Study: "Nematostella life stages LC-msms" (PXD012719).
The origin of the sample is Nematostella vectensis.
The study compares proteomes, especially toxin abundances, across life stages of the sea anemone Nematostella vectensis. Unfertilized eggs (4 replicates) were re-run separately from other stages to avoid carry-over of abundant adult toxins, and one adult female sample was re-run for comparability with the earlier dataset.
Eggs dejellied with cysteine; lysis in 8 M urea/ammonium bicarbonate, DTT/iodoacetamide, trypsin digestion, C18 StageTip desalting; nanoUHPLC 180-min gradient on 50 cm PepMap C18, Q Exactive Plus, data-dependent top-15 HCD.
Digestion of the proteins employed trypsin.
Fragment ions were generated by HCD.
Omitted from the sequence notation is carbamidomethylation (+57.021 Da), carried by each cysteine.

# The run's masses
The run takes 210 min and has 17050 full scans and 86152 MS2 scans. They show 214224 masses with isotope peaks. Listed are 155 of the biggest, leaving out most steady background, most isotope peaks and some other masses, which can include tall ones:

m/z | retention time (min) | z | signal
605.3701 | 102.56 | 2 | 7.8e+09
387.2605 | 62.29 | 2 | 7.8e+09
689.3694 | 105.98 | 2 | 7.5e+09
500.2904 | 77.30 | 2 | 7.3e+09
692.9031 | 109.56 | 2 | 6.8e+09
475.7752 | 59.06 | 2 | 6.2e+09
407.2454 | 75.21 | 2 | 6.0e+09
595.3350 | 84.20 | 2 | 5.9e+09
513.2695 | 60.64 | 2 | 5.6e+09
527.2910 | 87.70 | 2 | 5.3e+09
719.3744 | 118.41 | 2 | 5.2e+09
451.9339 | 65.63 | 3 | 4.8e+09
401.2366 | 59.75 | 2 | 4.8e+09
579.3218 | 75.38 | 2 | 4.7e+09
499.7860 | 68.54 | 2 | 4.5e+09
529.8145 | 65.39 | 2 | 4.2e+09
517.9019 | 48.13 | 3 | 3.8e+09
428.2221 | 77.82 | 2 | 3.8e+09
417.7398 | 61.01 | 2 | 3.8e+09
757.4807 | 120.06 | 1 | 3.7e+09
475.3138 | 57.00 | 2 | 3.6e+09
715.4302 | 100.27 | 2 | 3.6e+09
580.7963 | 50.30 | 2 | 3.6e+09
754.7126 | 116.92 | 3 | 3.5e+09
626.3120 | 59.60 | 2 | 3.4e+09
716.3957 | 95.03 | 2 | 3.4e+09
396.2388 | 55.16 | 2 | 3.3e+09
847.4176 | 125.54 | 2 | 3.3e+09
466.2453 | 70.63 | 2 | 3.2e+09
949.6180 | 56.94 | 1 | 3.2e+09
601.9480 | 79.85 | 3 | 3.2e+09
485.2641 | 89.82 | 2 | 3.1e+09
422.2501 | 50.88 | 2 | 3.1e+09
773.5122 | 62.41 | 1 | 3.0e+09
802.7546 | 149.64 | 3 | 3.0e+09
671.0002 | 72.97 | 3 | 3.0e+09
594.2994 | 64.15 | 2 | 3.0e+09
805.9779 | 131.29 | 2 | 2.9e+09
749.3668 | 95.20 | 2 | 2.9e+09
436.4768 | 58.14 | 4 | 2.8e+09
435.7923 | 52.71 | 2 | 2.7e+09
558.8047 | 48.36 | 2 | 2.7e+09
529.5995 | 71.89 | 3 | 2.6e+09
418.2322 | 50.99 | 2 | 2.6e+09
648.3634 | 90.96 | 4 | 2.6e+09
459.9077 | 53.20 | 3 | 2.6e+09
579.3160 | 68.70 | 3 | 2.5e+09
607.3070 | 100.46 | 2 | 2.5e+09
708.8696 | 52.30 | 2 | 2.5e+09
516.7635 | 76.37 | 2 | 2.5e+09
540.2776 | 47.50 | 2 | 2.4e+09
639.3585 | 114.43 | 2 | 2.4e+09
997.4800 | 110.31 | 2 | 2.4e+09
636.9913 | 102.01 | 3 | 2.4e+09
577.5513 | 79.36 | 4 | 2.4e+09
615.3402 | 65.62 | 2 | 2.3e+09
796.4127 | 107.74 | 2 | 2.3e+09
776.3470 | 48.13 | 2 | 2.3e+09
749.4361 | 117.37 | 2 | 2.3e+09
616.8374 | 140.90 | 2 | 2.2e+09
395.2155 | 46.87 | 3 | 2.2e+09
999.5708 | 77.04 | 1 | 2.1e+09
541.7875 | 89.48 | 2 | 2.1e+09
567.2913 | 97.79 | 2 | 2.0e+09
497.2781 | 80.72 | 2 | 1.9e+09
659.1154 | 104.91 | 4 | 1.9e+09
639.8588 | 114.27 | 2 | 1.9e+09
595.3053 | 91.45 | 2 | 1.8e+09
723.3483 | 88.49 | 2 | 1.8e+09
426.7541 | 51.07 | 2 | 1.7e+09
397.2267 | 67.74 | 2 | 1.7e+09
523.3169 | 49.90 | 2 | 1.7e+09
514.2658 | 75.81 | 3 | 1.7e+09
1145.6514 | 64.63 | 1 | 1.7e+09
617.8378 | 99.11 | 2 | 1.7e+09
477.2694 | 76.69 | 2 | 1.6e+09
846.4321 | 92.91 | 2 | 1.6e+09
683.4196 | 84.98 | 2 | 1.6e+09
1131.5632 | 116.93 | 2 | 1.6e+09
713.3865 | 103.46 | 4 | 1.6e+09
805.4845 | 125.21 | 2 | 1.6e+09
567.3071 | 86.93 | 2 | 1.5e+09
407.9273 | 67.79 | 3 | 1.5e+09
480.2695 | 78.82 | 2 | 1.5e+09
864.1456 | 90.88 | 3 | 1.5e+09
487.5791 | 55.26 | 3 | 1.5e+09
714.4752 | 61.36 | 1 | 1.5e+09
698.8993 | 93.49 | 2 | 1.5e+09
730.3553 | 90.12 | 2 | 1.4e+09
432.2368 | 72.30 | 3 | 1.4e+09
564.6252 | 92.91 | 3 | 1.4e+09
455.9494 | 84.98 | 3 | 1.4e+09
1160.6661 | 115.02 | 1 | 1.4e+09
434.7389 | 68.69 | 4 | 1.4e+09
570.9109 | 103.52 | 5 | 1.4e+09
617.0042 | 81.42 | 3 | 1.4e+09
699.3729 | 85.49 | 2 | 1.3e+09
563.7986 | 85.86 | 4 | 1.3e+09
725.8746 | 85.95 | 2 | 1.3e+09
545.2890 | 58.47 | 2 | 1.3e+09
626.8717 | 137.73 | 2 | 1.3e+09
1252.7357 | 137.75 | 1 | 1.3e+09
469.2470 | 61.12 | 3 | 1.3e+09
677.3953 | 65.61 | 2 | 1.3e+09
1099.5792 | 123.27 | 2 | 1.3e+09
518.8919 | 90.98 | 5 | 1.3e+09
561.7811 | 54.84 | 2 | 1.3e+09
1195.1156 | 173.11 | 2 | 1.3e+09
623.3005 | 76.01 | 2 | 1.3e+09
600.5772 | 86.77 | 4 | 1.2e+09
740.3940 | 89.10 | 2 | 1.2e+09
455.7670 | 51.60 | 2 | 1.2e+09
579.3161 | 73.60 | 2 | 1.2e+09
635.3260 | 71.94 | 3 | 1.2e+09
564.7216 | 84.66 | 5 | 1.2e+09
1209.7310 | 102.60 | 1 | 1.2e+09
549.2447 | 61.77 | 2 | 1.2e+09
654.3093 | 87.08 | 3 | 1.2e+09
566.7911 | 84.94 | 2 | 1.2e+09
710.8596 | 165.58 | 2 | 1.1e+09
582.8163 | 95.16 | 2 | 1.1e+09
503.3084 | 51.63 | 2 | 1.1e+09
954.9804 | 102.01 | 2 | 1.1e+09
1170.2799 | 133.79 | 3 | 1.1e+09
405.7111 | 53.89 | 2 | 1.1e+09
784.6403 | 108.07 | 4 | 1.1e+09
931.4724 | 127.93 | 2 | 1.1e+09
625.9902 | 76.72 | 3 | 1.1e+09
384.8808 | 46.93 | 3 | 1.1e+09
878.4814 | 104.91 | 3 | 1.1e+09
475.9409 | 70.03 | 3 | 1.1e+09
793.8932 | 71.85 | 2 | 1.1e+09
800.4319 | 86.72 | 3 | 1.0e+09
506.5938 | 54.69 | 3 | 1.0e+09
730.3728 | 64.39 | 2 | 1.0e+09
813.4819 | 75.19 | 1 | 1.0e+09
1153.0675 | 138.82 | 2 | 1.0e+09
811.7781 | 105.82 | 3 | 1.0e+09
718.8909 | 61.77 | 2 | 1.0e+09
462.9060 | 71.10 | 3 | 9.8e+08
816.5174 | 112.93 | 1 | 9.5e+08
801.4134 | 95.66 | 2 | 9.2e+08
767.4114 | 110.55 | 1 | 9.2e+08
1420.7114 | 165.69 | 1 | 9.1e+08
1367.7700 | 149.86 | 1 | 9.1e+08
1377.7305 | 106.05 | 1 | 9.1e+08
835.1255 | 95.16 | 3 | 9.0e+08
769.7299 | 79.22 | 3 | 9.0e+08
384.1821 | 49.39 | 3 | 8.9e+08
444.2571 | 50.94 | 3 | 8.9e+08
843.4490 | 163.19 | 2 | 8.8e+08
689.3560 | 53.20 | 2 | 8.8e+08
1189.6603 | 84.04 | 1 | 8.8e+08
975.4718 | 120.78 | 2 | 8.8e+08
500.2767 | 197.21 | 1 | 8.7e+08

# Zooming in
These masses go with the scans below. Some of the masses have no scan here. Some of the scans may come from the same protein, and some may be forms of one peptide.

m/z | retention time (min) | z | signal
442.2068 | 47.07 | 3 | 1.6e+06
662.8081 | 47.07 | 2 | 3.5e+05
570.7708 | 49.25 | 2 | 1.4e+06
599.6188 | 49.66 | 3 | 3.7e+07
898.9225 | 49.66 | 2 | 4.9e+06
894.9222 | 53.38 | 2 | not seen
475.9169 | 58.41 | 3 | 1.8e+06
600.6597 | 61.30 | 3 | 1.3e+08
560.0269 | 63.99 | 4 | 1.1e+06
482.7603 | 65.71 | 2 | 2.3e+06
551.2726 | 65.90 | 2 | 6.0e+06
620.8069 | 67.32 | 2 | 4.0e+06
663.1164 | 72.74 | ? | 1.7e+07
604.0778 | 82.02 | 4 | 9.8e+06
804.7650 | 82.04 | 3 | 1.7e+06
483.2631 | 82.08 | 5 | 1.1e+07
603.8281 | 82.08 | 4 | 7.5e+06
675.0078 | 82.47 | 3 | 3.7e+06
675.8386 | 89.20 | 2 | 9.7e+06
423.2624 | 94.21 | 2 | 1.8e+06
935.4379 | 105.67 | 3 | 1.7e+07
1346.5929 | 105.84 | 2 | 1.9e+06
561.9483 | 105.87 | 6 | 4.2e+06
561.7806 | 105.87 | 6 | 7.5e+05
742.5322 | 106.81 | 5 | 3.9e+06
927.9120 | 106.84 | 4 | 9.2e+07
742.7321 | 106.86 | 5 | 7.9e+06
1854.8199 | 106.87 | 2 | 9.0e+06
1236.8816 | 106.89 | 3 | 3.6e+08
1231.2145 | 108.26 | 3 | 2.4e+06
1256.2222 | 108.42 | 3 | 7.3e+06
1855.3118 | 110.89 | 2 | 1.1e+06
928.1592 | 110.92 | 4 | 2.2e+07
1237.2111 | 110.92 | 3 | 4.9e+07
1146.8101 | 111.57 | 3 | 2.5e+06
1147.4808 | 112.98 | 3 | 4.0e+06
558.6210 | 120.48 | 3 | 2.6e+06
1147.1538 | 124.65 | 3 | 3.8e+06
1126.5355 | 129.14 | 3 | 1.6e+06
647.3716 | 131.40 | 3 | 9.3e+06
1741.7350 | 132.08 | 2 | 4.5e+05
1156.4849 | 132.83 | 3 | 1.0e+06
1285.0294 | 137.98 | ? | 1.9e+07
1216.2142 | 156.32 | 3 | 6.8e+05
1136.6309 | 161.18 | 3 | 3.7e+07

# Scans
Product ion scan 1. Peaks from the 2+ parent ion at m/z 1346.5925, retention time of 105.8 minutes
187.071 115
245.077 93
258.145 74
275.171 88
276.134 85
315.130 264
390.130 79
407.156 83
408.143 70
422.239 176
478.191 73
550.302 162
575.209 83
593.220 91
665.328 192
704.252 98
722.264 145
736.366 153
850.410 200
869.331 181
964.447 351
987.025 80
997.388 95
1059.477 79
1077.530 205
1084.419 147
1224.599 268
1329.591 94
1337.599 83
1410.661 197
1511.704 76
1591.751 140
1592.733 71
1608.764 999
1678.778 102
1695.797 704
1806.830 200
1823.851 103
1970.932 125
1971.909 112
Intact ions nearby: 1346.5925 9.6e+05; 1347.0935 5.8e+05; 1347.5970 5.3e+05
Marked peaks:
mz,ion
187.071,b2
245.077,internal-DE
258.145,y2-NH3
275.171,y2
276.134,internal-FQ
315.130,b3
390.130,internal-YDE-H2O
407.156,internal-QYD
408.143,internal-YDE
422.239,y3
478.191,b4
550.302,y4
575.209,b5-H2O
593.220,b5
665.328,y5
704.252,b6-H2O
722.264,b6
736.366,y6
850.410,y7
869.331,b7
964.447,y8
997.388,b8
1077.530,y9
1084.419,b9
1224.599,y10
1337.599,prec-H2O²⁺
1410.661,y12
1511.704,y13
1591.751,y14-NH3
1608.764,y14
1678.778,y15-NH3
1695.797,y15
1806.830,y16-NH3
1823.851,y16
1970.932,y17
First choice: GEQYDEFQSPTGEFLNNADQFQK
Conf.: high
Next best: none close

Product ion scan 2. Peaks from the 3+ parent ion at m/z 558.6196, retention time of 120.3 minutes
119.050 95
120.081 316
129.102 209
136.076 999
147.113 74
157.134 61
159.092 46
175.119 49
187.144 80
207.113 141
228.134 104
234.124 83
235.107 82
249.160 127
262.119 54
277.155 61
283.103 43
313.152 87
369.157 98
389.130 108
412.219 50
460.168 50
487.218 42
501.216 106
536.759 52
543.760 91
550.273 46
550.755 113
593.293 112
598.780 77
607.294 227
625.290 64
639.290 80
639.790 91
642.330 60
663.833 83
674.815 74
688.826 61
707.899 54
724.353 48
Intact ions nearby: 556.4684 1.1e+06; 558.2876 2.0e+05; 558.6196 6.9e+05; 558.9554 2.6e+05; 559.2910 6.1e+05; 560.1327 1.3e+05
Marked peaks: no assignments
First choice: none found

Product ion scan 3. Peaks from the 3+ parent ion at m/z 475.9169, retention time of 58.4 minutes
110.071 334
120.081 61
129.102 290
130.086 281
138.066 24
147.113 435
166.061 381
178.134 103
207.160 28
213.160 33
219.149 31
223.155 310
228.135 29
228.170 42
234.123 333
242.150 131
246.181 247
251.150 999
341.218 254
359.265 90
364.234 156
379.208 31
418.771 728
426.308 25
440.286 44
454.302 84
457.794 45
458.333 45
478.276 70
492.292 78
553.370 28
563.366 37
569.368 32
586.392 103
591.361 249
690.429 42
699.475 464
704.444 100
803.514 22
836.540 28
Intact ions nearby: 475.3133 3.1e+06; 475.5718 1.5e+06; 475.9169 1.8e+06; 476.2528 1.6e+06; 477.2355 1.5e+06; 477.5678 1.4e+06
Marked peaks:
mz,ion
120.081,Imm-F
129.102,y1-H2O
130.086,y1-NH3
147.113,y1
First choice: IGVFVGEDKYGNK
Conf.: very low
Next best: none close

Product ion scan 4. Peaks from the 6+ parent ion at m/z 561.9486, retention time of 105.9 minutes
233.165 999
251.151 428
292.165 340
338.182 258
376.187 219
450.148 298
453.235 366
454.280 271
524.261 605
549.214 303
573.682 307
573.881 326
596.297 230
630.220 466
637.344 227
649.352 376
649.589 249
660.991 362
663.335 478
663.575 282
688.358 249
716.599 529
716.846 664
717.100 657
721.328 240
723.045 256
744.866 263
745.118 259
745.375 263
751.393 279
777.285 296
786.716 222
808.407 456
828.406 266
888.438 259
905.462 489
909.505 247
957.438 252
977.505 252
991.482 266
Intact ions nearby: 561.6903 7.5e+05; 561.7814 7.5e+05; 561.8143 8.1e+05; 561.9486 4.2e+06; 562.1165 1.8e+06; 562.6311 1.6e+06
Marked peaks:
mz,ion
454.280,y4
660.991,y16³⁺
786.716,y19³⁺
828.406,y7
957.438,y8
First choice: ELFLDVYKEFTPHLQEQYKECVDHVAK with an M+1 precursor
Conf.: low
Next best: none close

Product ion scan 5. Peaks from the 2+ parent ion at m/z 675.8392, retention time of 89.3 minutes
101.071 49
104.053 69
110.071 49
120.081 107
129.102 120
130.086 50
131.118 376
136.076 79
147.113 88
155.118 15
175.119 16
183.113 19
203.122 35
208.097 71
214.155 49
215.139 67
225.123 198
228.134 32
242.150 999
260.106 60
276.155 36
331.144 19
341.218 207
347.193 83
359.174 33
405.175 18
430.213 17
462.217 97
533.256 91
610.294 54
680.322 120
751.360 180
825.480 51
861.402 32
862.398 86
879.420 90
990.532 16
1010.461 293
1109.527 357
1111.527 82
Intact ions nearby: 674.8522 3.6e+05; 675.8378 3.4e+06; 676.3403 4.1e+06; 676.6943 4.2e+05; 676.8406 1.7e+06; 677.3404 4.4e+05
Marked peaks:
mz,ion
101.071,Imm-Q
104.053,Imm-M
120.081,Imm-F
129.102,y1-H2O
130.086,y1-NH3
147.113,y1
214.155,a2
225.123,b2-NH3
228.134,internal-QV
242.150,b2
260.106,internal-MQ
276.155,y2
331.144,internal-MQA
341.218,b3
347.193,y3
359.174,internal-QVM
405.175,internal-AFAD
430.213,internal-VMQA
462.217,y4
533.256,y5
610.294,y11-H2O²⁺
680.322,y6
751.360,y7
861.402,y8-H2O
862.398,y8-NH3
879.420,y8
1010.461,y9
1109.527,y10
First choice: LQVMQAFADAEK
Conf.: high
Next best: none close

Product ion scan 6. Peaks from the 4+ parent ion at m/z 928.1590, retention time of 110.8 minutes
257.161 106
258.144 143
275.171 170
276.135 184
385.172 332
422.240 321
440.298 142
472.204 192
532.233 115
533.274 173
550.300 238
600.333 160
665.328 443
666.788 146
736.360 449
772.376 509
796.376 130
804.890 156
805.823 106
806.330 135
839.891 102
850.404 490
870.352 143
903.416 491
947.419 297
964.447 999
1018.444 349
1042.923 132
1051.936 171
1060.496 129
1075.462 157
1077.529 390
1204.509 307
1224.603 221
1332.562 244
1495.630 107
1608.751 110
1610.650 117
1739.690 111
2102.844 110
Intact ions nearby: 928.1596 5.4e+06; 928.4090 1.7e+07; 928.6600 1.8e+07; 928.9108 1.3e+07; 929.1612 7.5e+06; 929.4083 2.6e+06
Compared with scan 1, this peptide measures about 1017.44 Da heavier. Recurring here: scan 1's y4, y5, y6, y7, y8, y9, y10 and y14. Shifted by that mass: that scan's b2 to 1204.509 (b11 here), b3 to 1332.562 (b12 here), b4 to 1495.630 (b13 here), b5 to 1610.650 (b14 here), b6 to 1739.690 (b15 here).
Marked peaks:
mz,ion
257.161,y2-H2O
258.144,y2-NH3
275.171,y2
276.135,internal-FQ
385.172,internal-PTGE
422.240,y3
440.298,b4
533.274,y4-NH3
550.300,y4
600.333,b5
665.328,y5
666.788,b12²⁺
736.360,y6
772.376,b7
796.376,y14-NH3²⁺
804.890,y14²⁺
805.823,b14²⁺
806.330,b14²⁺+i
839.891,y15-NH3²⁺
850.404,y7
870.352,b15²⁺
903.416,b8
947.419,y8-NH3
964.447,y8
1018.444,b9
1042.923,b18-NH3²⁺
1060.496,y9-NH3
1075.462,b10
1077.529,y9
1204.509,b11
1224.603,y10
1332.562,b12
1495.630,b13
1608.751,y14
1610.650,b14
1739.690,b15
First choice: LRGLCGDMN[+0.9840]GEQYDEFQSPTGEFLNNADQFQK
Conf.: high
Next best: none close

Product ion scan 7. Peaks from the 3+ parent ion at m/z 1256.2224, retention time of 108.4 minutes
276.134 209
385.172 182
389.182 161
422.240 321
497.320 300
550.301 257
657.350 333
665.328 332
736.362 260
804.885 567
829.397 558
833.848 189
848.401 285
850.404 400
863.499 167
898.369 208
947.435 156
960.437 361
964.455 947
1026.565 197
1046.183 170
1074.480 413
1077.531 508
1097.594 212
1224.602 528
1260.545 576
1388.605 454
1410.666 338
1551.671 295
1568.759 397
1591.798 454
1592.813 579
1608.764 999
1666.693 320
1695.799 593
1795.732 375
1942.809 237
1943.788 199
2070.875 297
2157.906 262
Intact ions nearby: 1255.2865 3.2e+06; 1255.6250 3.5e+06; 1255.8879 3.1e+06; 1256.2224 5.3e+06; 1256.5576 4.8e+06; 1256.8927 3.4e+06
Marked peaks: no assignments
First choice: no reliable match

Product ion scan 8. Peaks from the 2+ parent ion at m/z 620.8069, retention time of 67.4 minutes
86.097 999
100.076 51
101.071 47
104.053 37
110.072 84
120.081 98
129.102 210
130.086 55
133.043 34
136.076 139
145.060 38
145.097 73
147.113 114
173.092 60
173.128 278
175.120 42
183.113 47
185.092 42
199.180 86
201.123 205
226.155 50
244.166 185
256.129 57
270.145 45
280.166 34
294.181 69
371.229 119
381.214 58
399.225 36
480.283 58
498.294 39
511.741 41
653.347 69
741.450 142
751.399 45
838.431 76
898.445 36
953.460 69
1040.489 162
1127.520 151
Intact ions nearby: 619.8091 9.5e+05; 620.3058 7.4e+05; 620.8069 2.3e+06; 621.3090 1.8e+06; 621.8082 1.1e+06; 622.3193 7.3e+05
Marked peaks:
mz,ion
86.097,Imm-L/I
120.081,Imm-F
129.102,y1-H2O
130.086,y1-NH3
147.113,y1
173.128,a2
183.113,b2-H2O
201.123,b2
270.145,b3-H2O
294.181,y2
511.741,y9-H2O²⁺
751.399,y6
838.431,y7
953.460,y8
1040.489,y9
1127.520,y10
First choice: ISSDSTENIFK
Conf.: high
Next best: none close

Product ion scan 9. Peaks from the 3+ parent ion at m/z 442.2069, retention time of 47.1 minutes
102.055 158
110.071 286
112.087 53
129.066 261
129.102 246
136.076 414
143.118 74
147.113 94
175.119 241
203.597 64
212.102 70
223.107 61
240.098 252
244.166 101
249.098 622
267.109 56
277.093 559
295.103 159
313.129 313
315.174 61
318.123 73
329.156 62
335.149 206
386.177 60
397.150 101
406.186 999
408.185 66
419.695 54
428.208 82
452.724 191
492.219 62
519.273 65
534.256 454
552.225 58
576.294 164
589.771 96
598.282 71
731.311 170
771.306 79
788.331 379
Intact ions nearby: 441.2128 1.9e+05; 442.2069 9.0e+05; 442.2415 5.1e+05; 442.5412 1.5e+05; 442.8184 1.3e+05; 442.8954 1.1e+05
Marked peaks:
mz,ion
102.055,a1
112.087,Imm-R-NH3
136.076,Imm-Y
175.119,y1
203.597,y3²⁺
240.098,b2-H2O
318.123,y2-NH3
329.156,internal-RGD
335.149,y2
386.177,internal-RGDG
406.186,y3
452.724,y8²⁺
492.219,internal-YRGD
519.273,y4
534.256,y9²⁺
576.294,y5
589.771,y10-NH3²⁺
598.282,y10²⁺
731.311,b6-H2O
788.331,b7-H2O
First choice: EQYRGDGIACR
Conf.: high
Next best: none close

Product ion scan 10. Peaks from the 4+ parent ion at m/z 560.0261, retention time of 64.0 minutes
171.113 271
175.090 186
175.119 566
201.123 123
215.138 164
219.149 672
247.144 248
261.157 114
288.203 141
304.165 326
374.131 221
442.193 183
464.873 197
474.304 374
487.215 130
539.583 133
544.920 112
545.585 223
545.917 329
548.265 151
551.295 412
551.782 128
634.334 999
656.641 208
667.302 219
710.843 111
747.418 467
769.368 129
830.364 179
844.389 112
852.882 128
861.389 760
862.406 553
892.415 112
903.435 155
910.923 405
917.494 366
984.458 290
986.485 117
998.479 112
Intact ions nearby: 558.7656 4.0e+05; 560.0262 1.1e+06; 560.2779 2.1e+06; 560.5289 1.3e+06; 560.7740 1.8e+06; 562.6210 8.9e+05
Marked peaks:
mz,ion
171.113,b2
261.157,y2
304.165,internal-GVF
487.215,y4-NH3
656.641,y16³⁺
667.302,y5
710.843,y11²⁺
830.364,y6
852.882,y14-NH3²⁺
861.389,y14²⁺
910.923,y15²⁺
984.458,y16²⁺
First choice: IGVFVGEDKYGNKYYENNK
Conf.: fairly high
Next best: none close

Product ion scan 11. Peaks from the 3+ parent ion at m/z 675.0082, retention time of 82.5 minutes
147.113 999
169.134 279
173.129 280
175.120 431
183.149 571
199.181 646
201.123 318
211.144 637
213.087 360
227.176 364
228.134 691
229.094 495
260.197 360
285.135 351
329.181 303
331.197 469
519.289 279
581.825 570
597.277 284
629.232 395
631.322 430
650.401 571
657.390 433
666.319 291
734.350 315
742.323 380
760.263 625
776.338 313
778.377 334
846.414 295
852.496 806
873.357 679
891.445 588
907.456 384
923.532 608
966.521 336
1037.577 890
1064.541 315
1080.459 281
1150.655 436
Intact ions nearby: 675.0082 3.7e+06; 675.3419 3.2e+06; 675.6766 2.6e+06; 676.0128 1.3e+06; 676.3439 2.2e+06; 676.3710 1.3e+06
Marked peaks:
mz,ion
147.113,y1
260.197,y2
519.289,y10²⁺
629.232,internal-PDNCAA
776.338,b15²⁺
852.496,y8
873.357,b8
923.532,y9
1037.577,y10
1150.655,y11
First choice: MPDNCAAIINAGGHEVILK
Conf.: fairly high
Next best: none close

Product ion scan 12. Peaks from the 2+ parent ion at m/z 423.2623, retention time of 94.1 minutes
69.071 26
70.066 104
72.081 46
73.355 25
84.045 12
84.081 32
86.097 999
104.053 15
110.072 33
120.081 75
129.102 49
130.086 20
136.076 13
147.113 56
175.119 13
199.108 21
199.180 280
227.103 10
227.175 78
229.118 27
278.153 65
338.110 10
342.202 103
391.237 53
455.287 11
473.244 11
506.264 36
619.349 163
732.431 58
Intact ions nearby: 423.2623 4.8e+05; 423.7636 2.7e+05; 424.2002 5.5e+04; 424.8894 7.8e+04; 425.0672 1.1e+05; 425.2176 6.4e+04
Marked peaks:
mz,ion
84.081,Imm-K-NH3
86.097,Imm-L/I
104.053,Imm-M
129.102,y1-H2O
130.086,y1-NH3
147.113,y1
199.180,a2
227.175,b2
229.118,internal-LD
278.153,y2
342.202,internal-LLD
391.237,y3
455.287,b4
473.244,internal-LDLM
506.264,y4
619.349,y5
732.431,y6
First choice: ILLDLMK
Conf.: high
Next best: none close

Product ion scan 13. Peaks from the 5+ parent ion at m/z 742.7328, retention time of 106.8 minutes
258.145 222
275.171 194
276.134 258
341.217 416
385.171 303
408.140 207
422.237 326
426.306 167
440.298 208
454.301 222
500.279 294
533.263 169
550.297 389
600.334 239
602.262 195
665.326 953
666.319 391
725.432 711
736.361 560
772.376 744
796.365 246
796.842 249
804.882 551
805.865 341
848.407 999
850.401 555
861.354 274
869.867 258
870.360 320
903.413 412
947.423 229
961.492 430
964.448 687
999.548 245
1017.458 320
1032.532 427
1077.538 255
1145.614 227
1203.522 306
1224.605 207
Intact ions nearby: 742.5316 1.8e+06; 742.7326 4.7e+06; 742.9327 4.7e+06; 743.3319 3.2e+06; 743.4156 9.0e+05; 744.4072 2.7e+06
Marked peaks:
mz,ion
258.145,y2-NH3
275.171,y2
276.134,internal-FQ
385.171,internal-PTGE
408.140,internal-YDE
422.237,y3
440.298,b4
533.263,y4-NH3
550.297,y4
600.334,b5
602.262,b11²⁺
665.326,y5
736.361,y6
772.376,b7
796.365,y14-NH3²⁺
796.842,b14-NH3²⁺
804.882,y14²⁺
848.407,y15²⁺
850.401,y7
861.354,b15-NH3²⁺
869.867,b15²⁺
903.413,b8
947.423,y8-NH3
964.448,y8
1017.458,b9
1077.538,y9
1203.522,b11
1224.605,y10
First choice: LRGLCGDMNGEQYDEFQSPTGEFLNNADQFQK with an M+1 precursor
Conf.: high
Next best: none close

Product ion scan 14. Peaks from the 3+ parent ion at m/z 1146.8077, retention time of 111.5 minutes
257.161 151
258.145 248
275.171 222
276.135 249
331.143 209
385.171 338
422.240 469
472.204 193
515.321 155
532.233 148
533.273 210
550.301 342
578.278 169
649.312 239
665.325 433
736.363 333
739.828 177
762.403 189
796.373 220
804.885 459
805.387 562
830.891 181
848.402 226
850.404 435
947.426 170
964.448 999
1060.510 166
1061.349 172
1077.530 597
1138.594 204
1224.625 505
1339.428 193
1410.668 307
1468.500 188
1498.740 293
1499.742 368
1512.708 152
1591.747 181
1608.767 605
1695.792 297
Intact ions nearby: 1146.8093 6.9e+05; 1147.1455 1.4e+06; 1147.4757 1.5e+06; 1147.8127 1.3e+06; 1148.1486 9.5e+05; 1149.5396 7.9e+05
Marked peaks:
mz,ion
257.161,y2-H2O
258.145,y2-NH3
275.171,y2
276.135,internal-FQ
331.143,b3
385.171,internal-PTGE
422.240,y3
533.273,y4-NH3
550.301,y4
665.325,y5
736.363,y6
796.373,y14-NH3²⁺
804.885,y14²⁺
805.387,y14²⁺+i
848.402,y15²⁺
850.404,y7
947.426,y8-NH3
964.448,y8
1060.510,y9-NH3
1077.530,y9
1410.668,y12
1468.500,b13
1591.747,y14-NH3
1608.767,y14
1695.792,y15
First choice: GLCGDM[+15.9949]N[-17.0265]GEQYDEFQSPTGEFLNNADQFQK
Conf.: very low
Next best: GLCGDM[+15.9949]NGEQ[-17.0265]YDEFQSPTGEFLNNADQFQK (very low)
Localization is not certain.

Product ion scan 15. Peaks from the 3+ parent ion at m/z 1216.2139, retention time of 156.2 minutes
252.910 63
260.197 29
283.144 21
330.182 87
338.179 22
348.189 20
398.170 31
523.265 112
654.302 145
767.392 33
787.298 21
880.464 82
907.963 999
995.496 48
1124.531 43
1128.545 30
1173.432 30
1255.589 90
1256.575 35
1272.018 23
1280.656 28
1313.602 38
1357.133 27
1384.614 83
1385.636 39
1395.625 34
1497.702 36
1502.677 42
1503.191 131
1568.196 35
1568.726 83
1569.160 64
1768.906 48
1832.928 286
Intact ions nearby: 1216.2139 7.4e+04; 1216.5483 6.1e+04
Marked peaks:
mz,ion
330.182,b3-H2O
338.179,y2
348.189,b3
398.170,internal-SFY
523.265,y4
654.302,y5
767.392,y6
880.464,y7
995.496,y8
1124.531,y9
1255.589,y10
1313.602,y24²⁺
1384.614,y11
1497.702,y12
1502.677,y27²⁺
1503.191,y27²⁺+i
1568.196,y28²⁺
1568.726,y13
First choice: ISFYMTNYGEEATHFGSAAALEMEDLIMGQYR with an M+1 precursor
Conf.: fairly high
Next best: none close

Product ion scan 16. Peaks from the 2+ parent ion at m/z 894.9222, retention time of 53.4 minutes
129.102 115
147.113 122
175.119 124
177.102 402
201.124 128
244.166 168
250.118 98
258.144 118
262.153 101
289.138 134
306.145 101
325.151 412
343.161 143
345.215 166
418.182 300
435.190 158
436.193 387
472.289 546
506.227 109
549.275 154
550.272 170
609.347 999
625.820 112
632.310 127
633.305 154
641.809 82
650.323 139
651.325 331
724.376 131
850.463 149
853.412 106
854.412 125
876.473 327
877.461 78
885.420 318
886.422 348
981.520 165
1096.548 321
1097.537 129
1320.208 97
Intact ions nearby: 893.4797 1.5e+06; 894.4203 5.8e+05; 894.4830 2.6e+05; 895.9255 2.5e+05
Marked peaks:
mz,ion
175.119,y1
201.124,a2
258.144,internal-KE
262.153,y2
325.151,b3-H2O
343.161,b3
472.289,y4
506.227,b4
609.347,y5
633.305,y10-NH3²⁺
641.809,y10²⁺
724.376,y6
853.412,y7
854.412,y7+i
885.420,prec-H2O²⁺
981.520,y8
1096.548,y9
First choice: EVNYWDKEDHPISR with an M+1 precursor
Conf.: high
Next best: none close

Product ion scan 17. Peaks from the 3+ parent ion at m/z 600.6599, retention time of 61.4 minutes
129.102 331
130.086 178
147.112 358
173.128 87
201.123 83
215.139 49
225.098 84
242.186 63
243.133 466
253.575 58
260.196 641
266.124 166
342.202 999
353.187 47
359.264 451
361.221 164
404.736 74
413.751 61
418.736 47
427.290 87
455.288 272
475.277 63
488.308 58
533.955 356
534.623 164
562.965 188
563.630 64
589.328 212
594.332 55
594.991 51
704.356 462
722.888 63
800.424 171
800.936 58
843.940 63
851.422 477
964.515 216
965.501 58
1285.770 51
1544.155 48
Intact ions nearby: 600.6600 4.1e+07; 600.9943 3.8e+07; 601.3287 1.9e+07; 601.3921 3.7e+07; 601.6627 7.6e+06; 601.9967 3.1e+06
Marked peaks:
mz,ion
129.102,y1-H2O
130.086,y1-NH3
147.112,y1
215.139,b2
242.186,y2-H2O
260.196,y2
342.202,internal-LDL
361.221,b6²⁺
418.736,b7²⁺
475.277,b8²⁺
562.965,y14³⁺
589.328,y5
704.356,y6
843.940,y14²⁺
851.422,y7
964.515,y8
First choice: LTHQKLDLFDNQSIK
Conf.: medium
Next best: none close

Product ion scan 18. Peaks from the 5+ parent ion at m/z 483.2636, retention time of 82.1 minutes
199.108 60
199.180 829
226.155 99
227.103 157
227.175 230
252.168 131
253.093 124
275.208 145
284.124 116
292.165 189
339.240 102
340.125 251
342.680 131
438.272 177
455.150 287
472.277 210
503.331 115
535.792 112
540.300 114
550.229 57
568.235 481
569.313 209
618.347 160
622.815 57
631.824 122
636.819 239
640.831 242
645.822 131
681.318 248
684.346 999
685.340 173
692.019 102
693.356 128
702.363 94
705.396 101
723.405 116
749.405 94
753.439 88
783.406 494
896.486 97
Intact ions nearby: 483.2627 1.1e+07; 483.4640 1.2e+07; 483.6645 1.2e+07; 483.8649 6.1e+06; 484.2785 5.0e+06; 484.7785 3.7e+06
Marked peaks:
mz,ion
199.108,internal-PE-CO
199.180,a2
226.155,internal-PK
227.103,internal-PE
227.175,b2
253.093,internal-HD
275.208,y2
284.124,internal-PEG
292.165,internal-YK
339.240,internal-PKL
340.125,internal-DSH
438.272,y3
455.150,internal-DSHD
540.300,y14³⁺
569.313,y4
631.824,y11-H2O²⁺
640.831,y11²⁺
783.406,y6
896.486,y7
First choice: IIIDSHDPKLPEGTIVDMYKK
Conf.: fairly high
Next best: none close

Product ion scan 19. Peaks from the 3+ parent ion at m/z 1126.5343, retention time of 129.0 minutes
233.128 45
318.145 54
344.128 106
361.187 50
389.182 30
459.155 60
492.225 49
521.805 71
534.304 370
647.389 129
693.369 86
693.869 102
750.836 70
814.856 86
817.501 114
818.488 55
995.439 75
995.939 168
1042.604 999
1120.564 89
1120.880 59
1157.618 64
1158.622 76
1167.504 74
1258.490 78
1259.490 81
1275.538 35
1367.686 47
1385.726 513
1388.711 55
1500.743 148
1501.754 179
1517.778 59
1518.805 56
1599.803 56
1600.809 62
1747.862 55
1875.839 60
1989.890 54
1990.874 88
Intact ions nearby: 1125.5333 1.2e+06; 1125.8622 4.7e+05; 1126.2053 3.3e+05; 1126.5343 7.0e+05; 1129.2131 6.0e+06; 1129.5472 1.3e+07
Marked peaks:
mz,ion
233.128,a2
318.145,b3
344.128,internal-DPM
361.187,a4
389.182,b4
459.155,internal-DPMD
521.805,y9²⁺
534.304,y4
647.389,y5
693.369,y12²⁺
693.869,y12²⁺+i
814.856,b14²⁺
817.501,y7
995.439,b17²⁺
995.939,b17²⁺+i
1042.604,y9
1157.618,y10
1158.622,y10+i
1258.490,b11
1259.490,b11+i
1385.726,y12
1500.743,y13
1501.754,y13+i
1599.803,y14
1600.809,y14+i
1989.890,b17
First choice: YPGAMNCSFTEKLEFVDPMDPQGIIPVYR with an M+3 precursor
Conf.: medium
Next best: YPGAMN[+0.9840]CSFTEKLEFVDPMDPQGIIPVYR with an M+2 precursor (very low)
Either deamidation, or the instrument picked a heavier isotope.

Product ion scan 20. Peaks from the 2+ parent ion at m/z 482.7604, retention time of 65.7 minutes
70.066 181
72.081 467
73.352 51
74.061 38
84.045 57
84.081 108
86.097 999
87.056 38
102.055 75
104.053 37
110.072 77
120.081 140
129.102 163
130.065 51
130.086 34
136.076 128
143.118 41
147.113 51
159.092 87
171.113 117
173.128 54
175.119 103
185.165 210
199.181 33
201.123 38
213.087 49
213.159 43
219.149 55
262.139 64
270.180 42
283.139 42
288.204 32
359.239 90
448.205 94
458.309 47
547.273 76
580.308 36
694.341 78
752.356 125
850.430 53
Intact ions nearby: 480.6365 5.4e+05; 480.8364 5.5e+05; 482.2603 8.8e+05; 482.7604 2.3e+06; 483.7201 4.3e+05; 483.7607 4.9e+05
Marked peaks:
mz,ion
72.081,Imm-V
84.045,Imm-E-H2O
84.081,Imm-K-NH3
86.097,Imm-L/I
102.055,Imm-E
120.081,Imm-F
129.102,y1-H2O
130.086,y1-NH3
143.118,a2
147.113,y1
171.113,b2
262.139,y2
270.180,b3
448.205,y4
547.273,y5
694.341,y6
850.430,y8
First choice: IGVFVGEDK with an M+1 precursor
Conf.: high
Next best: none close

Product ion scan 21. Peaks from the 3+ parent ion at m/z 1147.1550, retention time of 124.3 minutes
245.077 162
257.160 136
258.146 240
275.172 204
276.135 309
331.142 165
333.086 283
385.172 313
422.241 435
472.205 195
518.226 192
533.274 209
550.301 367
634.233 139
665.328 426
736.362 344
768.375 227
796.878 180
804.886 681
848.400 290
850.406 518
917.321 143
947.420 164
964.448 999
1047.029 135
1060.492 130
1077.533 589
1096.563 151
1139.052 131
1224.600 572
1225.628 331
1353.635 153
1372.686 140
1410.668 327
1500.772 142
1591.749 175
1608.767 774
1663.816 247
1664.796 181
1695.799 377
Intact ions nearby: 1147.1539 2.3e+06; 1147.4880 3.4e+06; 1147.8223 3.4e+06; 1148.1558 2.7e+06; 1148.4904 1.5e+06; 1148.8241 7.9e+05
Against scan 1, the neutral mass is about 747.27 Da heavier. Recurring here: scan 1's y6, y7, y8, y9, y10, y12, y14 and y15.
Marked peaks:
mz,ion
245.077,internal-DE
257.160,y2-H2O
258.146,y2-NH3
275.172,y2
276.135,internal-FQ
331.142,b3
333.086,internal-CGD
385.172,internal-PTGE
422.241,y3
533.274,y4-NH3
550.301,y4
634.233,b6
665.328,y5
736.362,y6
804.886,y14²⁺
848.400,y15²⁺
850.406,y7
917.321,b9-NH3
947.420,y8-NH3
964.448,y8
1077.533,y9
1224.600,y10
1353.635,y11
1410.668,y12
1591.749,y14-NH3
1608.767,y14
1695.799,y15
First choice: GLCGDMNGEQYDEFQSPTGEFLNNADQFQK
Conf.: high
Next best: none close

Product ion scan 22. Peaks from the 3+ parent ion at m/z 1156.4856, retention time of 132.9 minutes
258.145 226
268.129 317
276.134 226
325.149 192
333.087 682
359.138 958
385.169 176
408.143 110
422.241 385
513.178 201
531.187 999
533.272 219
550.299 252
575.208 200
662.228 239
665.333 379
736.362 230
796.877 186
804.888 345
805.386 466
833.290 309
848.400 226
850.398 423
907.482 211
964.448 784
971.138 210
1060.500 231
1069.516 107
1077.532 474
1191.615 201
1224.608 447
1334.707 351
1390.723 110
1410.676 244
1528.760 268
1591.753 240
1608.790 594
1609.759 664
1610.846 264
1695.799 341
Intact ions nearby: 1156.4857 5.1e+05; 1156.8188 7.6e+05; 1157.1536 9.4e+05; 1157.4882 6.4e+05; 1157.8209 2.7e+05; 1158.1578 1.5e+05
Against scan 21, the neutral mass is about 27.99 Da heavier. Shared peaks include scan 21's y7, y8, y9, y10, y12, y14²⁺, y15 and y15²⁺. Moved by the same mass: that scan's b3 to 359.138, b6 to 662.228.
Marked peaks:
mz,ion
258.145,y2-NH3
276.134,internal-FQ
333.087,internal-CGD
359.138,b3
408.143,internal-YDE
422.241,y3
513.178,b5-H2O
531.187,b5
533.272,y4-NH3
550.299,y4
662.228,b6
665.333,y5
736.362,y6
804.888,y14²⁺
805.386,y14²⁺+i
833.290,b8
848.400,y15²⁺
850.398,y7
964.448,y8
1060.500,y9-NH3
1077.532,y9
1224.608,y10
1410.676,y12
1591.753,y14-NH3
1695.799,y15
First choice: [+27.9949]-GLCGDMNGEQYDEFQSPTGEFLNNADQFQK
Conf.: fairly high
Next best: none close

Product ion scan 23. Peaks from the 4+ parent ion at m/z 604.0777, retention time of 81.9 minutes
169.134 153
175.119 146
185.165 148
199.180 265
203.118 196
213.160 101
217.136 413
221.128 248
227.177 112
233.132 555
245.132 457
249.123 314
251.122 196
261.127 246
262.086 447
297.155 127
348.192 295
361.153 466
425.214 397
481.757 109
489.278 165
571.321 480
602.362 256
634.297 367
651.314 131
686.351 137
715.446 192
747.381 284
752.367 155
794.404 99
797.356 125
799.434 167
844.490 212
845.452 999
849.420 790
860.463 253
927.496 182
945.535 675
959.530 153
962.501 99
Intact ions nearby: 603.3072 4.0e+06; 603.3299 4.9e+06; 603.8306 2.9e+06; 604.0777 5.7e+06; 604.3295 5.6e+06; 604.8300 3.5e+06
Marked peaks: no assignments
First choice: no confident match

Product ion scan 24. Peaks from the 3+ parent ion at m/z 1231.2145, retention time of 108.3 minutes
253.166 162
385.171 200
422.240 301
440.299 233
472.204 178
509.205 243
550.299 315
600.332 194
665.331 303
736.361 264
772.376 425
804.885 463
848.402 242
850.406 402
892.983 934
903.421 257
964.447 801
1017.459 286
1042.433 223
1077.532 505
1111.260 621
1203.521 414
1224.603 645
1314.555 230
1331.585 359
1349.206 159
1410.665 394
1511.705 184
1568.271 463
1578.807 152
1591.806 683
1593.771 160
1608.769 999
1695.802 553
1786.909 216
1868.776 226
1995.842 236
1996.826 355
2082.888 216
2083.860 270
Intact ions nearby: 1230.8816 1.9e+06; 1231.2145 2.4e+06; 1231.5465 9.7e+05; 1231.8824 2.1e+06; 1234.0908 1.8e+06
Marked peaks:
mz,ion
253.166,b2-NH3
385.171,internal-PTGE
422.240,y3
440.299,b4
550.299,y4
600.332,b5
665.331,y5
736.361,y6
772.376,b7
804.885,y14²⁺
848.402,y15²⁺
850.406,y7
903.421,b8
964.447,y8
1017.459,b9
1042.433,b18²⁺
1077.532,y9
1203.521,b11
1224.603,y10
1314.555,b12-NH3
1331.585,b12
1410.665,y12
1511.705,y13
1608.769,y14
1695.802,y15
1868.776,b16-NH3
1996.826,b17
2083.860,b18
First choice: LRGLCGDMNGEQYDEFQ[-17.0265]SPTGEFLNNADQFQK
Conf.: very low
Next best: LRGLCGDMNGEQ[-17.0265]YDEFQSPTGEFLNNADQFQK (very low)
Localization is not certain.

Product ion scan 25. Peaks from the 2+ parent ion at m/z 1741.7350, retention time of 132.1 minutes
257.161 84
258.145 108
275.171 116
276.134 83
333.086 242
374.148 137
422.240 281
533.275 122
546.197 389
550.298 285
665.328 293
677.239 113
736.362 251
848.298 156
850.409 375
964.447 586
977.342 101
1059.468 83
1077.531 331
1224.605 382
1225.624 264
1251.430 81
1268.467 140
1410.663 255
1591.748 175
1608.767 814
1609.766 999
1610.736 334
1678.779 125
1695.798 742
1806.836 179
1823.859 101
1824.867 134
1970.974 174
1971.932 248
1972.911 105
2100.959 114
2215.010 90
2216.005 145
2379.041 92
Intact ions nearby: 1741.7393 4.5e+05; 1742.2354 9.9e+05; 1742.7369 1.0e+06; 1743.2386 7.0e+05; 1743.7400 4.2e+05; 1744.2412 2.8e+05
Relative to scan 21, the neutral mass is about 43.01 Da heavier. Shared peaks include scan 21's y6, y7, y8, y9, y10, y12, y14 and y15. Shifted by that mass: scan 21's b3 to 374.148, b6 to 677.239.
Marked peaks:
mz,ion
257.161,y2-H2O
258.145,y2-NH3
275.171,y2
276.134,internal-FQ
333.086,internal-CGD
374.148,b3
422.240,y3
533.275,y4-NH3
546.197,b5
550.298,y4
665.328,y5
677.239,b6
736.362,y6
848.298,b8
850.409,y7
964.447,y8
977.342,b9
1077.531,y9
1224.605,y10
1251.430,b11-NH3
1268.467,b11
1410.663,y12
1591.748,y14-NH3
1608.767,y14
1609.766,y14+i
1678.779,y15-NH3
1695.798,y15
1806.836,y16-NH3
1823.859,y16
1824.867,y16+i
2215.010,y19
2216.005,y19+i
First choice: [+43.0058]-GLCGDMNGEQYDEFQSPTGEFLNNADQFQK
Conf.: fairly high
Next best: none close

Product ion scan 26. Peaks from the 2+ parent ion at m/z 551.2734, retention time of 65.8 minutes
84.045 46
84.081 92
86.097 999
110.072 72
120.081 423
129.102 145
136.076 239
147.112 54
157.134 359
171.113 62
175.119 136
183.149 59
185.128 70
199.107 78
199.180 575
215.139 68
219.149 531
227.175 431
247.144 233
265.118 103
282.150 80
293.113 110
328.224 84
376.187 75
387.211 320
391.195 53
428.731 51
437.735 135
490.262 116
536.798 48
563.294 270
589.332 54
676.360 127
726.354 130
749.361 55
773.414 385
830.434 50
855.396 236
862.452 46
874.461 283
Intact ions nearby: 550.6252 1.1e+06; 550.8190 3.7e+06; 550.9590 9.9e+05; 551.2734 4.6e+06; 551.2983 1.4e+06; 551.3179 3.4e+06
Marked peaks:
mz,ion
84.045,Imm-E-H2O
120.081,Imm-F
136.076,Imm-Y
175.119,y1
219.149,a2
247.144,b2
282.150,y5²⁺
376.187,b3
563.294,y5
726.354,y6
855.396,y7
First choice: FVEYPYAGR
Conf.: high
Next best: none close

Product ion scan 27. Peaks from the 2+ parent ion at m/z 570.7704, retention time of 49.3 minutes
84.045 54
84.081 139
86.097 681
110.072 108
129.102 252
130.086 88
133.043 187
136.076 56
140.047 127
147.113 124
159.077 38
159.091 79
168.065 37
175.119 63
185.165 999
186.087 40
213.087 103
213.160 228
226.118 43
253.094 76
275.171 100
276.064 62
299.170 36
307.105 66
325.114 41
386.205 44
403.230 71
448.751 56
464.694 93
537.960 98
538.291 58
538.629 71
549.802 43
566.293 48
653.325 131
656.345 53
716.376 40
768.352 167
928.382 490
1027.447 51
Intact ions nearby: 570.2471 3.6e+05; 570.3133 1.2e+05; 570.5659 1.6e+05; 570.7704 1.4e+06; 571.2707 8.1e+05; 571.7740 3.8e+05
Marked peaks:
mz,ion
84.045,Imm-Q-NH3
84.081,Imm-K-NH3
86.097,Imm-L/I
129.102,y1-H2O
130.086,y1-NH3
133.043,Imm-C(cam)
136.076,Imm-Y
147.113,y1
185.165,a2
186.087,internal-QG
213.160,b2
275.171,y3
276.064,internal-CD
386.205,y4-NH3
403.230,y4
464.694,y8²⁺
566.293,y5
653.325,y6
768.352,y7
928.382,y8
1027.447,y9
First choice: LVCDSYQGAK
Conf.: high
Next best: none close

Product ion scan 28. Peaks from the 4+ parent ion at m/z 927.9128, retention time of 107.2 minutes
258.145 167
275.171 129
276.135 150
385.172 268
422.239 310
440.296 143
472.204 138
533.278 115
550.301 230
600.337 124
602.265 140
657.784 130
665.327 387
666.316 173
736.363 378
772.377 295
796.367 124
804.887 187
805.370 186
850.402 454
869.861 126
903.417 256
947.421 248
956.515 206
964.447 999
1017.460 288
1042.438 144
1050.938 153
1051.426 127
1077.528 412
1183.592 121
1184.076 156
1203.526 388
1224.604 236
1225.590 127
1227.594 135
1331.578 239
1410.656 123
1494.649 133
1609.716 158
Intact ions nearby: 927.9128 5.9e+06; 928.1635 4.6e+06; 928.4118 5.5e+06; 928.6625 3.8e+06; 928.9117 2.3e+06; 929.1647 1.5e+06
Relative to scan 6, this peptide measures about 0.98 Da lighter. Shared peaks include scan 6's y4, y5, y6, y7, y8, y9, y10 and y14²⁺. Shifted by that mass, divided by the ion's charge: scan 6's b9 to 1017.460, b11 to 1203.526, b12 to 1331.578, b13 to 1494.649, b15²⁺ to 869.861.
Marked peaks:
mz,ion
258.145,y2-NH3
275.171,y2
276.135,internal-FQ
385.172,internal-PTGE
422.239,y3
440.296,b4
533.278,y4-NH3
550.301,y4
600.337,b5
602.265,b11²⁺
657.784,b12-NH3²⁺
665.327,y5
736.363,y6
772.377,b7
796.367,y14-NH3²⁺
804.887,y14²⁺
850.402,y7
869.861,b15²⁺
903.417,b8
947.421,y8-NH3
964.447,y8
1017.460,b9
1042.438,b18-NH3²⁺
1050.938,b18²⁺
1077.528,y9
1203.526,b11
1224.604,y10
1331.578,b12
1410.656,y12
1494.649,b13
First choice: LRGLCGDMNGEQYDEFQSPTGEFLNNADQFQK
Conf.: high
Next best: none close

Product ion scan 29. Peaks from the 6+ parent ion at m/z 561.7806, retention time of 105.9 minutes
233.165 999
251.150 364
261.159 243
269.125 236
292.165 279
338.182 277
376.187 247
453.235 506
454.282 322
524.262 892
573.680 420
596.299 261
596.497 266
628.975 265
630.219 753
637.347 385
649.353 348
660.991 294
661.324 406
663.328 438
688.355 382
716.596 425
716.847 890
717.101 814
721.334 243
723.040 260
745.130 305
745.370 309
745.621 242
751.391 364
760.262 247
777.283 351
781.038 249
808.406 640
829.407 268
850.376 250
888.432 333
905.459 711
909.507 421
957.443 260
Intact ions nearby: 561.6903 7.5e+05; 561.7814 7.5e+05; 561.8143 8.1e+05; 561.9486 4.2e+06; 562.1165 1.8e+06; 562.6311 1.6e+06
Marked peaks:
mz,ion
454.282,y4
660.991,y16³⁺
661.324,y16³⁺+i
829.407,y20³⁺
957.443,y8
First choice: ELFLDVYKEFTPHLQEQYKECVDHVAK
Conf.: low
Next best: none close

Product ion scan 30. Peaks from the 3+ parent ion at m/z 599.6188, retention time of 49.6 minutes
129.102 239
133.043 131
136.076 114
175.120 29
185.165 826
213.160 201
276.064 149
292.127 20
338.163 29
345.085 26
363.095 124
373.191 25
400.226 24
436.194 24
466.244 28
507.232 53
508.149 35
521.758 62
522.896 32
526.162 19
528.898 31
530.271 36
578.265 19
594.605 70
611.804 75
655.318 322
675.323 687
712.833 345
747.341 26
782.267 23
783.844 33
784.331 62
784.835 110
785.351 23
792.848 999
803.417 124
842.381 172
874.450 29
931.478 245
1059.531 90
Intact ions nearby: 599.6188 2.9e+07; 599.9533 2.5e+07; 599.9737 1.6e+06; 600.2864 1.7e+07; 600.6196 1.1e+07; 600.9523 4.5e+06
Against scan 27, the neutral mass is about 656.31 Da heavier. The peaks in common include that scan's b2. Moved by the same mass, divided by the ion's charge: that scan's y1 to 803.417 (y7 here), y3 to 931.478 (y9 here), y4 to 1059.531 (y10 here), y8²⁺ to 792.848 (y14²⁺ here).
Marked peaks:
mz,ion
133.043,Imm-C(cam)
136.076,Imm-Y
175.120,y1
185.165,a2
213.160,b2
276.064,internal-CD
292.127,internal-YQ
338.163,y6²⁺
345.085,internal-CDS-H2O
363.095,internal-CDS
373.191,b3
436.194,y3
466.244,y9²⁺
507.232,y4
521.758,y10-NH3²⁺
526.162,internal-CDSY
528.898,y14³⁺
530.271,y10²⁺
578.265,y5
611.804,y11²⁺
655.318,y12²⁺
675.323,y6
712.833,y13²⁺
783.844,y14-H2O²⁺
784.331,y14-NH3²⁺
784.835,y14-NH3²⁺+i
792.848,y14²⁺
803.417,y7
842.381,y15²⁺
874.450,y8
931.478,y9
1059.531,y10
First choice: LVCDSYQGAKPAACTR
Conf.: high
Next best: none close

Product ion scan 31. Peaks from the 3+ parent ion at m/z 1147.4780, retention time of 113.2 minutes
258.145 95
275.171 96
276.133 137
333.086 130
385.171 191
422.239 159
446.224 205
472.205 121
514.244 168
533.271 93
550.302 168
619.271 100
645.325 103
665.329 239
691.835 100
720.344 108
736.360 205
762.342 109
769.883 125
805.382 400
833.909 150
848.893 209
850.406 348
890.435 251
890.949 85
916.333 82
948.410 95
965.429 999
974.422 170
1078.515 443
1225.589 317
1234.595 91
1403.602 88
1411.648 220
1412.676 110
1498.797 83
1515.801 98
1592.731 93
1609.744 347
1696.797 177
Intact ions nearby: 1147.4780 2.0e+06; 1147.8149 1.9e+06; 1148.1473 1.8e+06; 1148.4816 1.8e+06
Against scan 21, this peptide measures about 0.97 Da heavier. Recurring here: that scan's y2, y3, y4, y5, y6 and y7. Moved by the same mass: that scan's y8 to 965.429, y9 to 1078.515, y10 to 1225.589, y12 to 1411.648, y14 to 1609.744.
Marked peaks:
mz,ion
258.145,y2-NH3
275.171,y2
276.133,internal-FQ
333.086,internal-CGD
385.171,internal-PTGE
422.239,y3
533.271,y4-NH3
550.302,y4
645.325,internal-PTGEFL
665.329,y5
736.360,y6
805.382,y14²⁺
848.893,y15²⁺
850.406,y7
916.333,b9-H2O
948.410,y8-NH3
965.429,y8
1078.515,y9
1225.589,y10
1411.648,y12
1592.731,y14-NH3
1609.744,y14
1696.797,y15
First choice: GLCGDMNGEQYDEFQSPTGEFLN[+0.9840]NADQFQK
Conf.: fairly high
Next best: none close

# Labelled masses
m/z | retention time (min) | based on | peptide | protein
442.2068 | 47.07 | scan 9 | EQYRGDGIACR | 2-oxoisovalerate dehydrogenase subunit alpha (A7RZV6)
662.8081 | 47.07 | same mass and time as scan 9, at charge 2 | EQYRGDGIACR | 2-oxoisovalerate dehydrogenase subunit alpha (A7RZV6)
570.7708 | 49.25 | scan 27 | LVCDSYQGAK | Gamma-interferon-inducible lysosomal thiol reductase (A7SMR3)
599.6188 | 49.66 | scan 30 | LVCDSYQGAKPAACTR | Gamma-interferon-inducible lysosomal thiol reductase (A7SMR3)
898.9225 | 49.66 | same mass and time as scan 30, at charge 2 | LVCDSYQGAKPAACTR | Gamma-interferon-inducible lysosomal thiol reductase (A7SMR3)
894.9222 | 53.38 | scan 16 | EVNYWDKEDHPISR with an M+1 precursor | 2-oxoisovalerate dehydrogenase subunit alpha (A7RZV6)
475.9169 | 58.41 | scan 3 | IGVFVGEDKYGNK (only a guess) | NADH dehydrogenase [ubiquinone] 1 alpha subcomplex subunit 12 (A7RT53), if the peptide is right
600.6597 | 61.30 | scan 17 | LTHQKLDLFDNQSIK (uncertain) | -
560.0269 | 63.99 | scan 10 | IGVFVGEDKYGNKYYENNK | NADH dehydrogenase [ubiquinone] 1 alpha subcomplex subunit 12 (A7RT53)
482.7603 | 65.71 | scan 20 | IGVFVGEDK with an M+1 precursor | NADH dehydrogenase [ubiquinone] 1 alpha subcomplex subunit 12 (A7RT53)
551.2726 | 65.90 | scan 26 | FVEYPYAGR | NADH dehydrogenase [ubiquinone] 1 alpha subcomplex subunit 12 (A7RT53)
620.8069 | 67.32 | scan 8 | ISSDSTENIFK | 2-oxoisovalerate dehydrogenase subunit alpha (A7RZV6)
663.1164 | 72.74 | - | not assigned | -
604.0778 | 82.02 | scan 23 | not assigned | -
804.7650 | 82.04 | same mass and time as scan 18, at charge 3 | IIIDSHDPKLPEGTIVDMYKK | 2-oxoisovalerate dehydrogenase subunit alpha (A7RZV6)
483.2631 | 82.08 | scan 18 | IIIDSHDPKLPEGTIVDMYKK | 2-oxoisovalerate dehydrogenase subunit alpha (A7RZV6)
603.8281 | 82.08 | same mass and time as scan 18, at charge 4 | IIIDSHDPKLPEGTIVDMYKK | 2-oxoisovalerate dehydrogenase subunit alpha (A7RZV6)
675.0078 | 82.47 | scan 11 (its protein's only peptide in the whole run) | MPDNCAAIINAGGHEVILK | LRRK2 ARM repeat domain-containing protein (A7SF56) (rests on one peptide)
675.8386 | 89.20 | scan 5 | LQVMQAFADAEK | 2-oxoisovalerate dehydrogenase subunit alpha (A7RZV6)
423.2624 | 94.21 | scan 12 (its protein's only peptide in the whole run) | ILLDLMK | Uncharacterized protein (A7RV96) (rests on one peptide)
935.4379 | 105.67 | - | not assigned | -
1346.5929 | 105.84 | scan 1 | GEQYDEFQSPTGEFLNNADQFQK | Vitellogenin (A7S177)
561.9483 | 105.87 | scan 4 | ELFLDVYKEFTPHLQEQYKECVDHVAK with an M+1 precursor (uncertain) | 2-oxoisovalerate dehydrogenase subunit alpha (A7RZV6), if the peptide is right
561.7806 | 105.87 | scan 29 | ELFLDVYKEFTPHLQEQYKECVDHVAK (uncertain) | 2-oxoisovalerate dehydrogenase subunit alpha (A7RZV6), if the peptide is right
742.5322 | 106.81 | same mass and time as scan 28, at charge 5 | LRGLCGDMNGEQYDEFQSPTGEFLNNADQFQK | Vitellogenin (A7S177)
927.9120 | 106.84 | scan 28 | LRGLCGDMNGEQYDEFQSPTGEFLNNADQFQK | Vitellogenin (A7S177)
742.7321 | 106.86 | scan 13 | LRGLCGDMNGEQYDEFQSPTGEFLNNADQFQK with an M+1 precursor | Vitellogenin (A7S177)
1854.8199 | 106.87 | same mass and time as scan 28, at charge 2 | LRGLCGDMNGEQYDEFQSPTGEFLNNADQFQK | Vitellogenin (A7S177)
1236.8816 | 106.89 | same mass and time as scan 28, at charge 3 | LRGLCGDMNGEQYDEFQSPTGEFLNNADQFQK | Vitellogenin (A7S177)
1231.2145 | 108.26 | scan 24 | LRGLCGDMNGEQYDEFQ[-17.0265]SPTGEFLNNADQFQK (only a guess) | Vitellogenin (A7S177), if the peptide is right
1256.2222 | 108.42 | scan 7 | not assigned | -
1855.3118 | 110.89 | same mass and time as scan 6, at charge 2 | LRGLCGDMN[+0.9840]GEQYDEFQSPTGEFLNNADQFQK | Vitellogenin (A7S177)
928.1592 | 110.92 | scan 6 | LRGLCGDMN[+0.9840]GEQYDEFQSPTGEFLNNADQFQK | Vitellogenin (A7S177)
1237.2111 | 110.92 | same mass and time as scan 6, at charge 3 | LRGLCGDMN[+0.9840]GEQYDEFQSPTGEFLNNADQFQK | Vitellogenin (A7S177)
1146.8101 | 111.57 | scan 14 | GLCGDM[+15.9949]N[-17.0265]GEQYDEFQSPTGEFLNNADQFQK (only a guess) | Vitellogenin (A7S177), if the peptide is right
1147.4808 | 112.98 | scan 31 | GLCGDMNGEQYDEFQSPTGEFLN[+0.9840]NADQFQK | Vitellogenin (A7S177)
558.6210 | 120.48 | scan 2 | not assigned | -
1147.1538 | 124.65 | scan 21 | GLCGDMNGEQYDEFQSPTGEFLNNADQFQK | Vitellogenin (A7S177)
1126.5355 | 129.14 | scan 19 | YPGAMNCSFTEKLEFVDPMDPQGIIPVYR with an M+3 precursor (uncertain) | 2-oxoisovalerate dehydrogenase subunit alpha (A7RZV6)
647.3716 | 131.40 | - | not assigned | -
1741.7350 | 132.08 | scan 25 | [+43.0058]-GLCGDMNGEQYDEFQSPTGEFLNNADQFQK | Vitellogenin (A7S177)
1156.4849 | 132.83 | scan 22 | [+27.9949]-GLCGDMNGEQYDEFQSPTGEFLNNADQFQK | Vitellogenin (A7S177)
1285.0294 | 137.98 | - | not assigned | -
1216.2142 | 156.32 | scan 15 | ISFYMTNYGEEATHFGSAAALEMEDLIMGQYR with an M+1 precursor | 2-oxoisovalerate dehydrogenase subunit alpha (A7RZV6)
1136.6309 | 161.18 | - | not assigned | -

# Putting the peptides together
- Scans 1, 6, 13, 21, 22, 25, 28 and 31: 3 peptides of Vitellogenin (NEMVEDRAFT_v1g205229, A7S177). These scans cover residues 1451-1482 of its 1488 residues. Scans 14 and 24 may belong here too.
- Scans 5, 8, 9, 15, 16, 18 and 19: 7 peptides of 2-oxoisovalerate dehydrogenase subunit alpha (NEMVEDRAFT_v1g183894, A7RZV6). These scans cover residues 35-45, 50-78, 86-106, 126-157, 275-285, 348-361 and 386-397 of its 444 residues. Scans 4 and 29 may belong here too.
- Scans 10, 20 and 26: 3 peptides of NADH dehydrogenase [ubiquinone] 1 alpha subcomplex subunit 12 (NEMVEDRAFT_v1g181597, A7RT53). These scans cover residues 32-50 and 58-66 of its 134 residues. Scan 3 may belong here too.
- Scans 27 and 30: 2 peptides of Gamma-interferon-inducible lysosomal thiol reductase (NEMVEDRAFT_v1g246231, A7SMR3). These scans cover residues 196-211 of its 224 residues.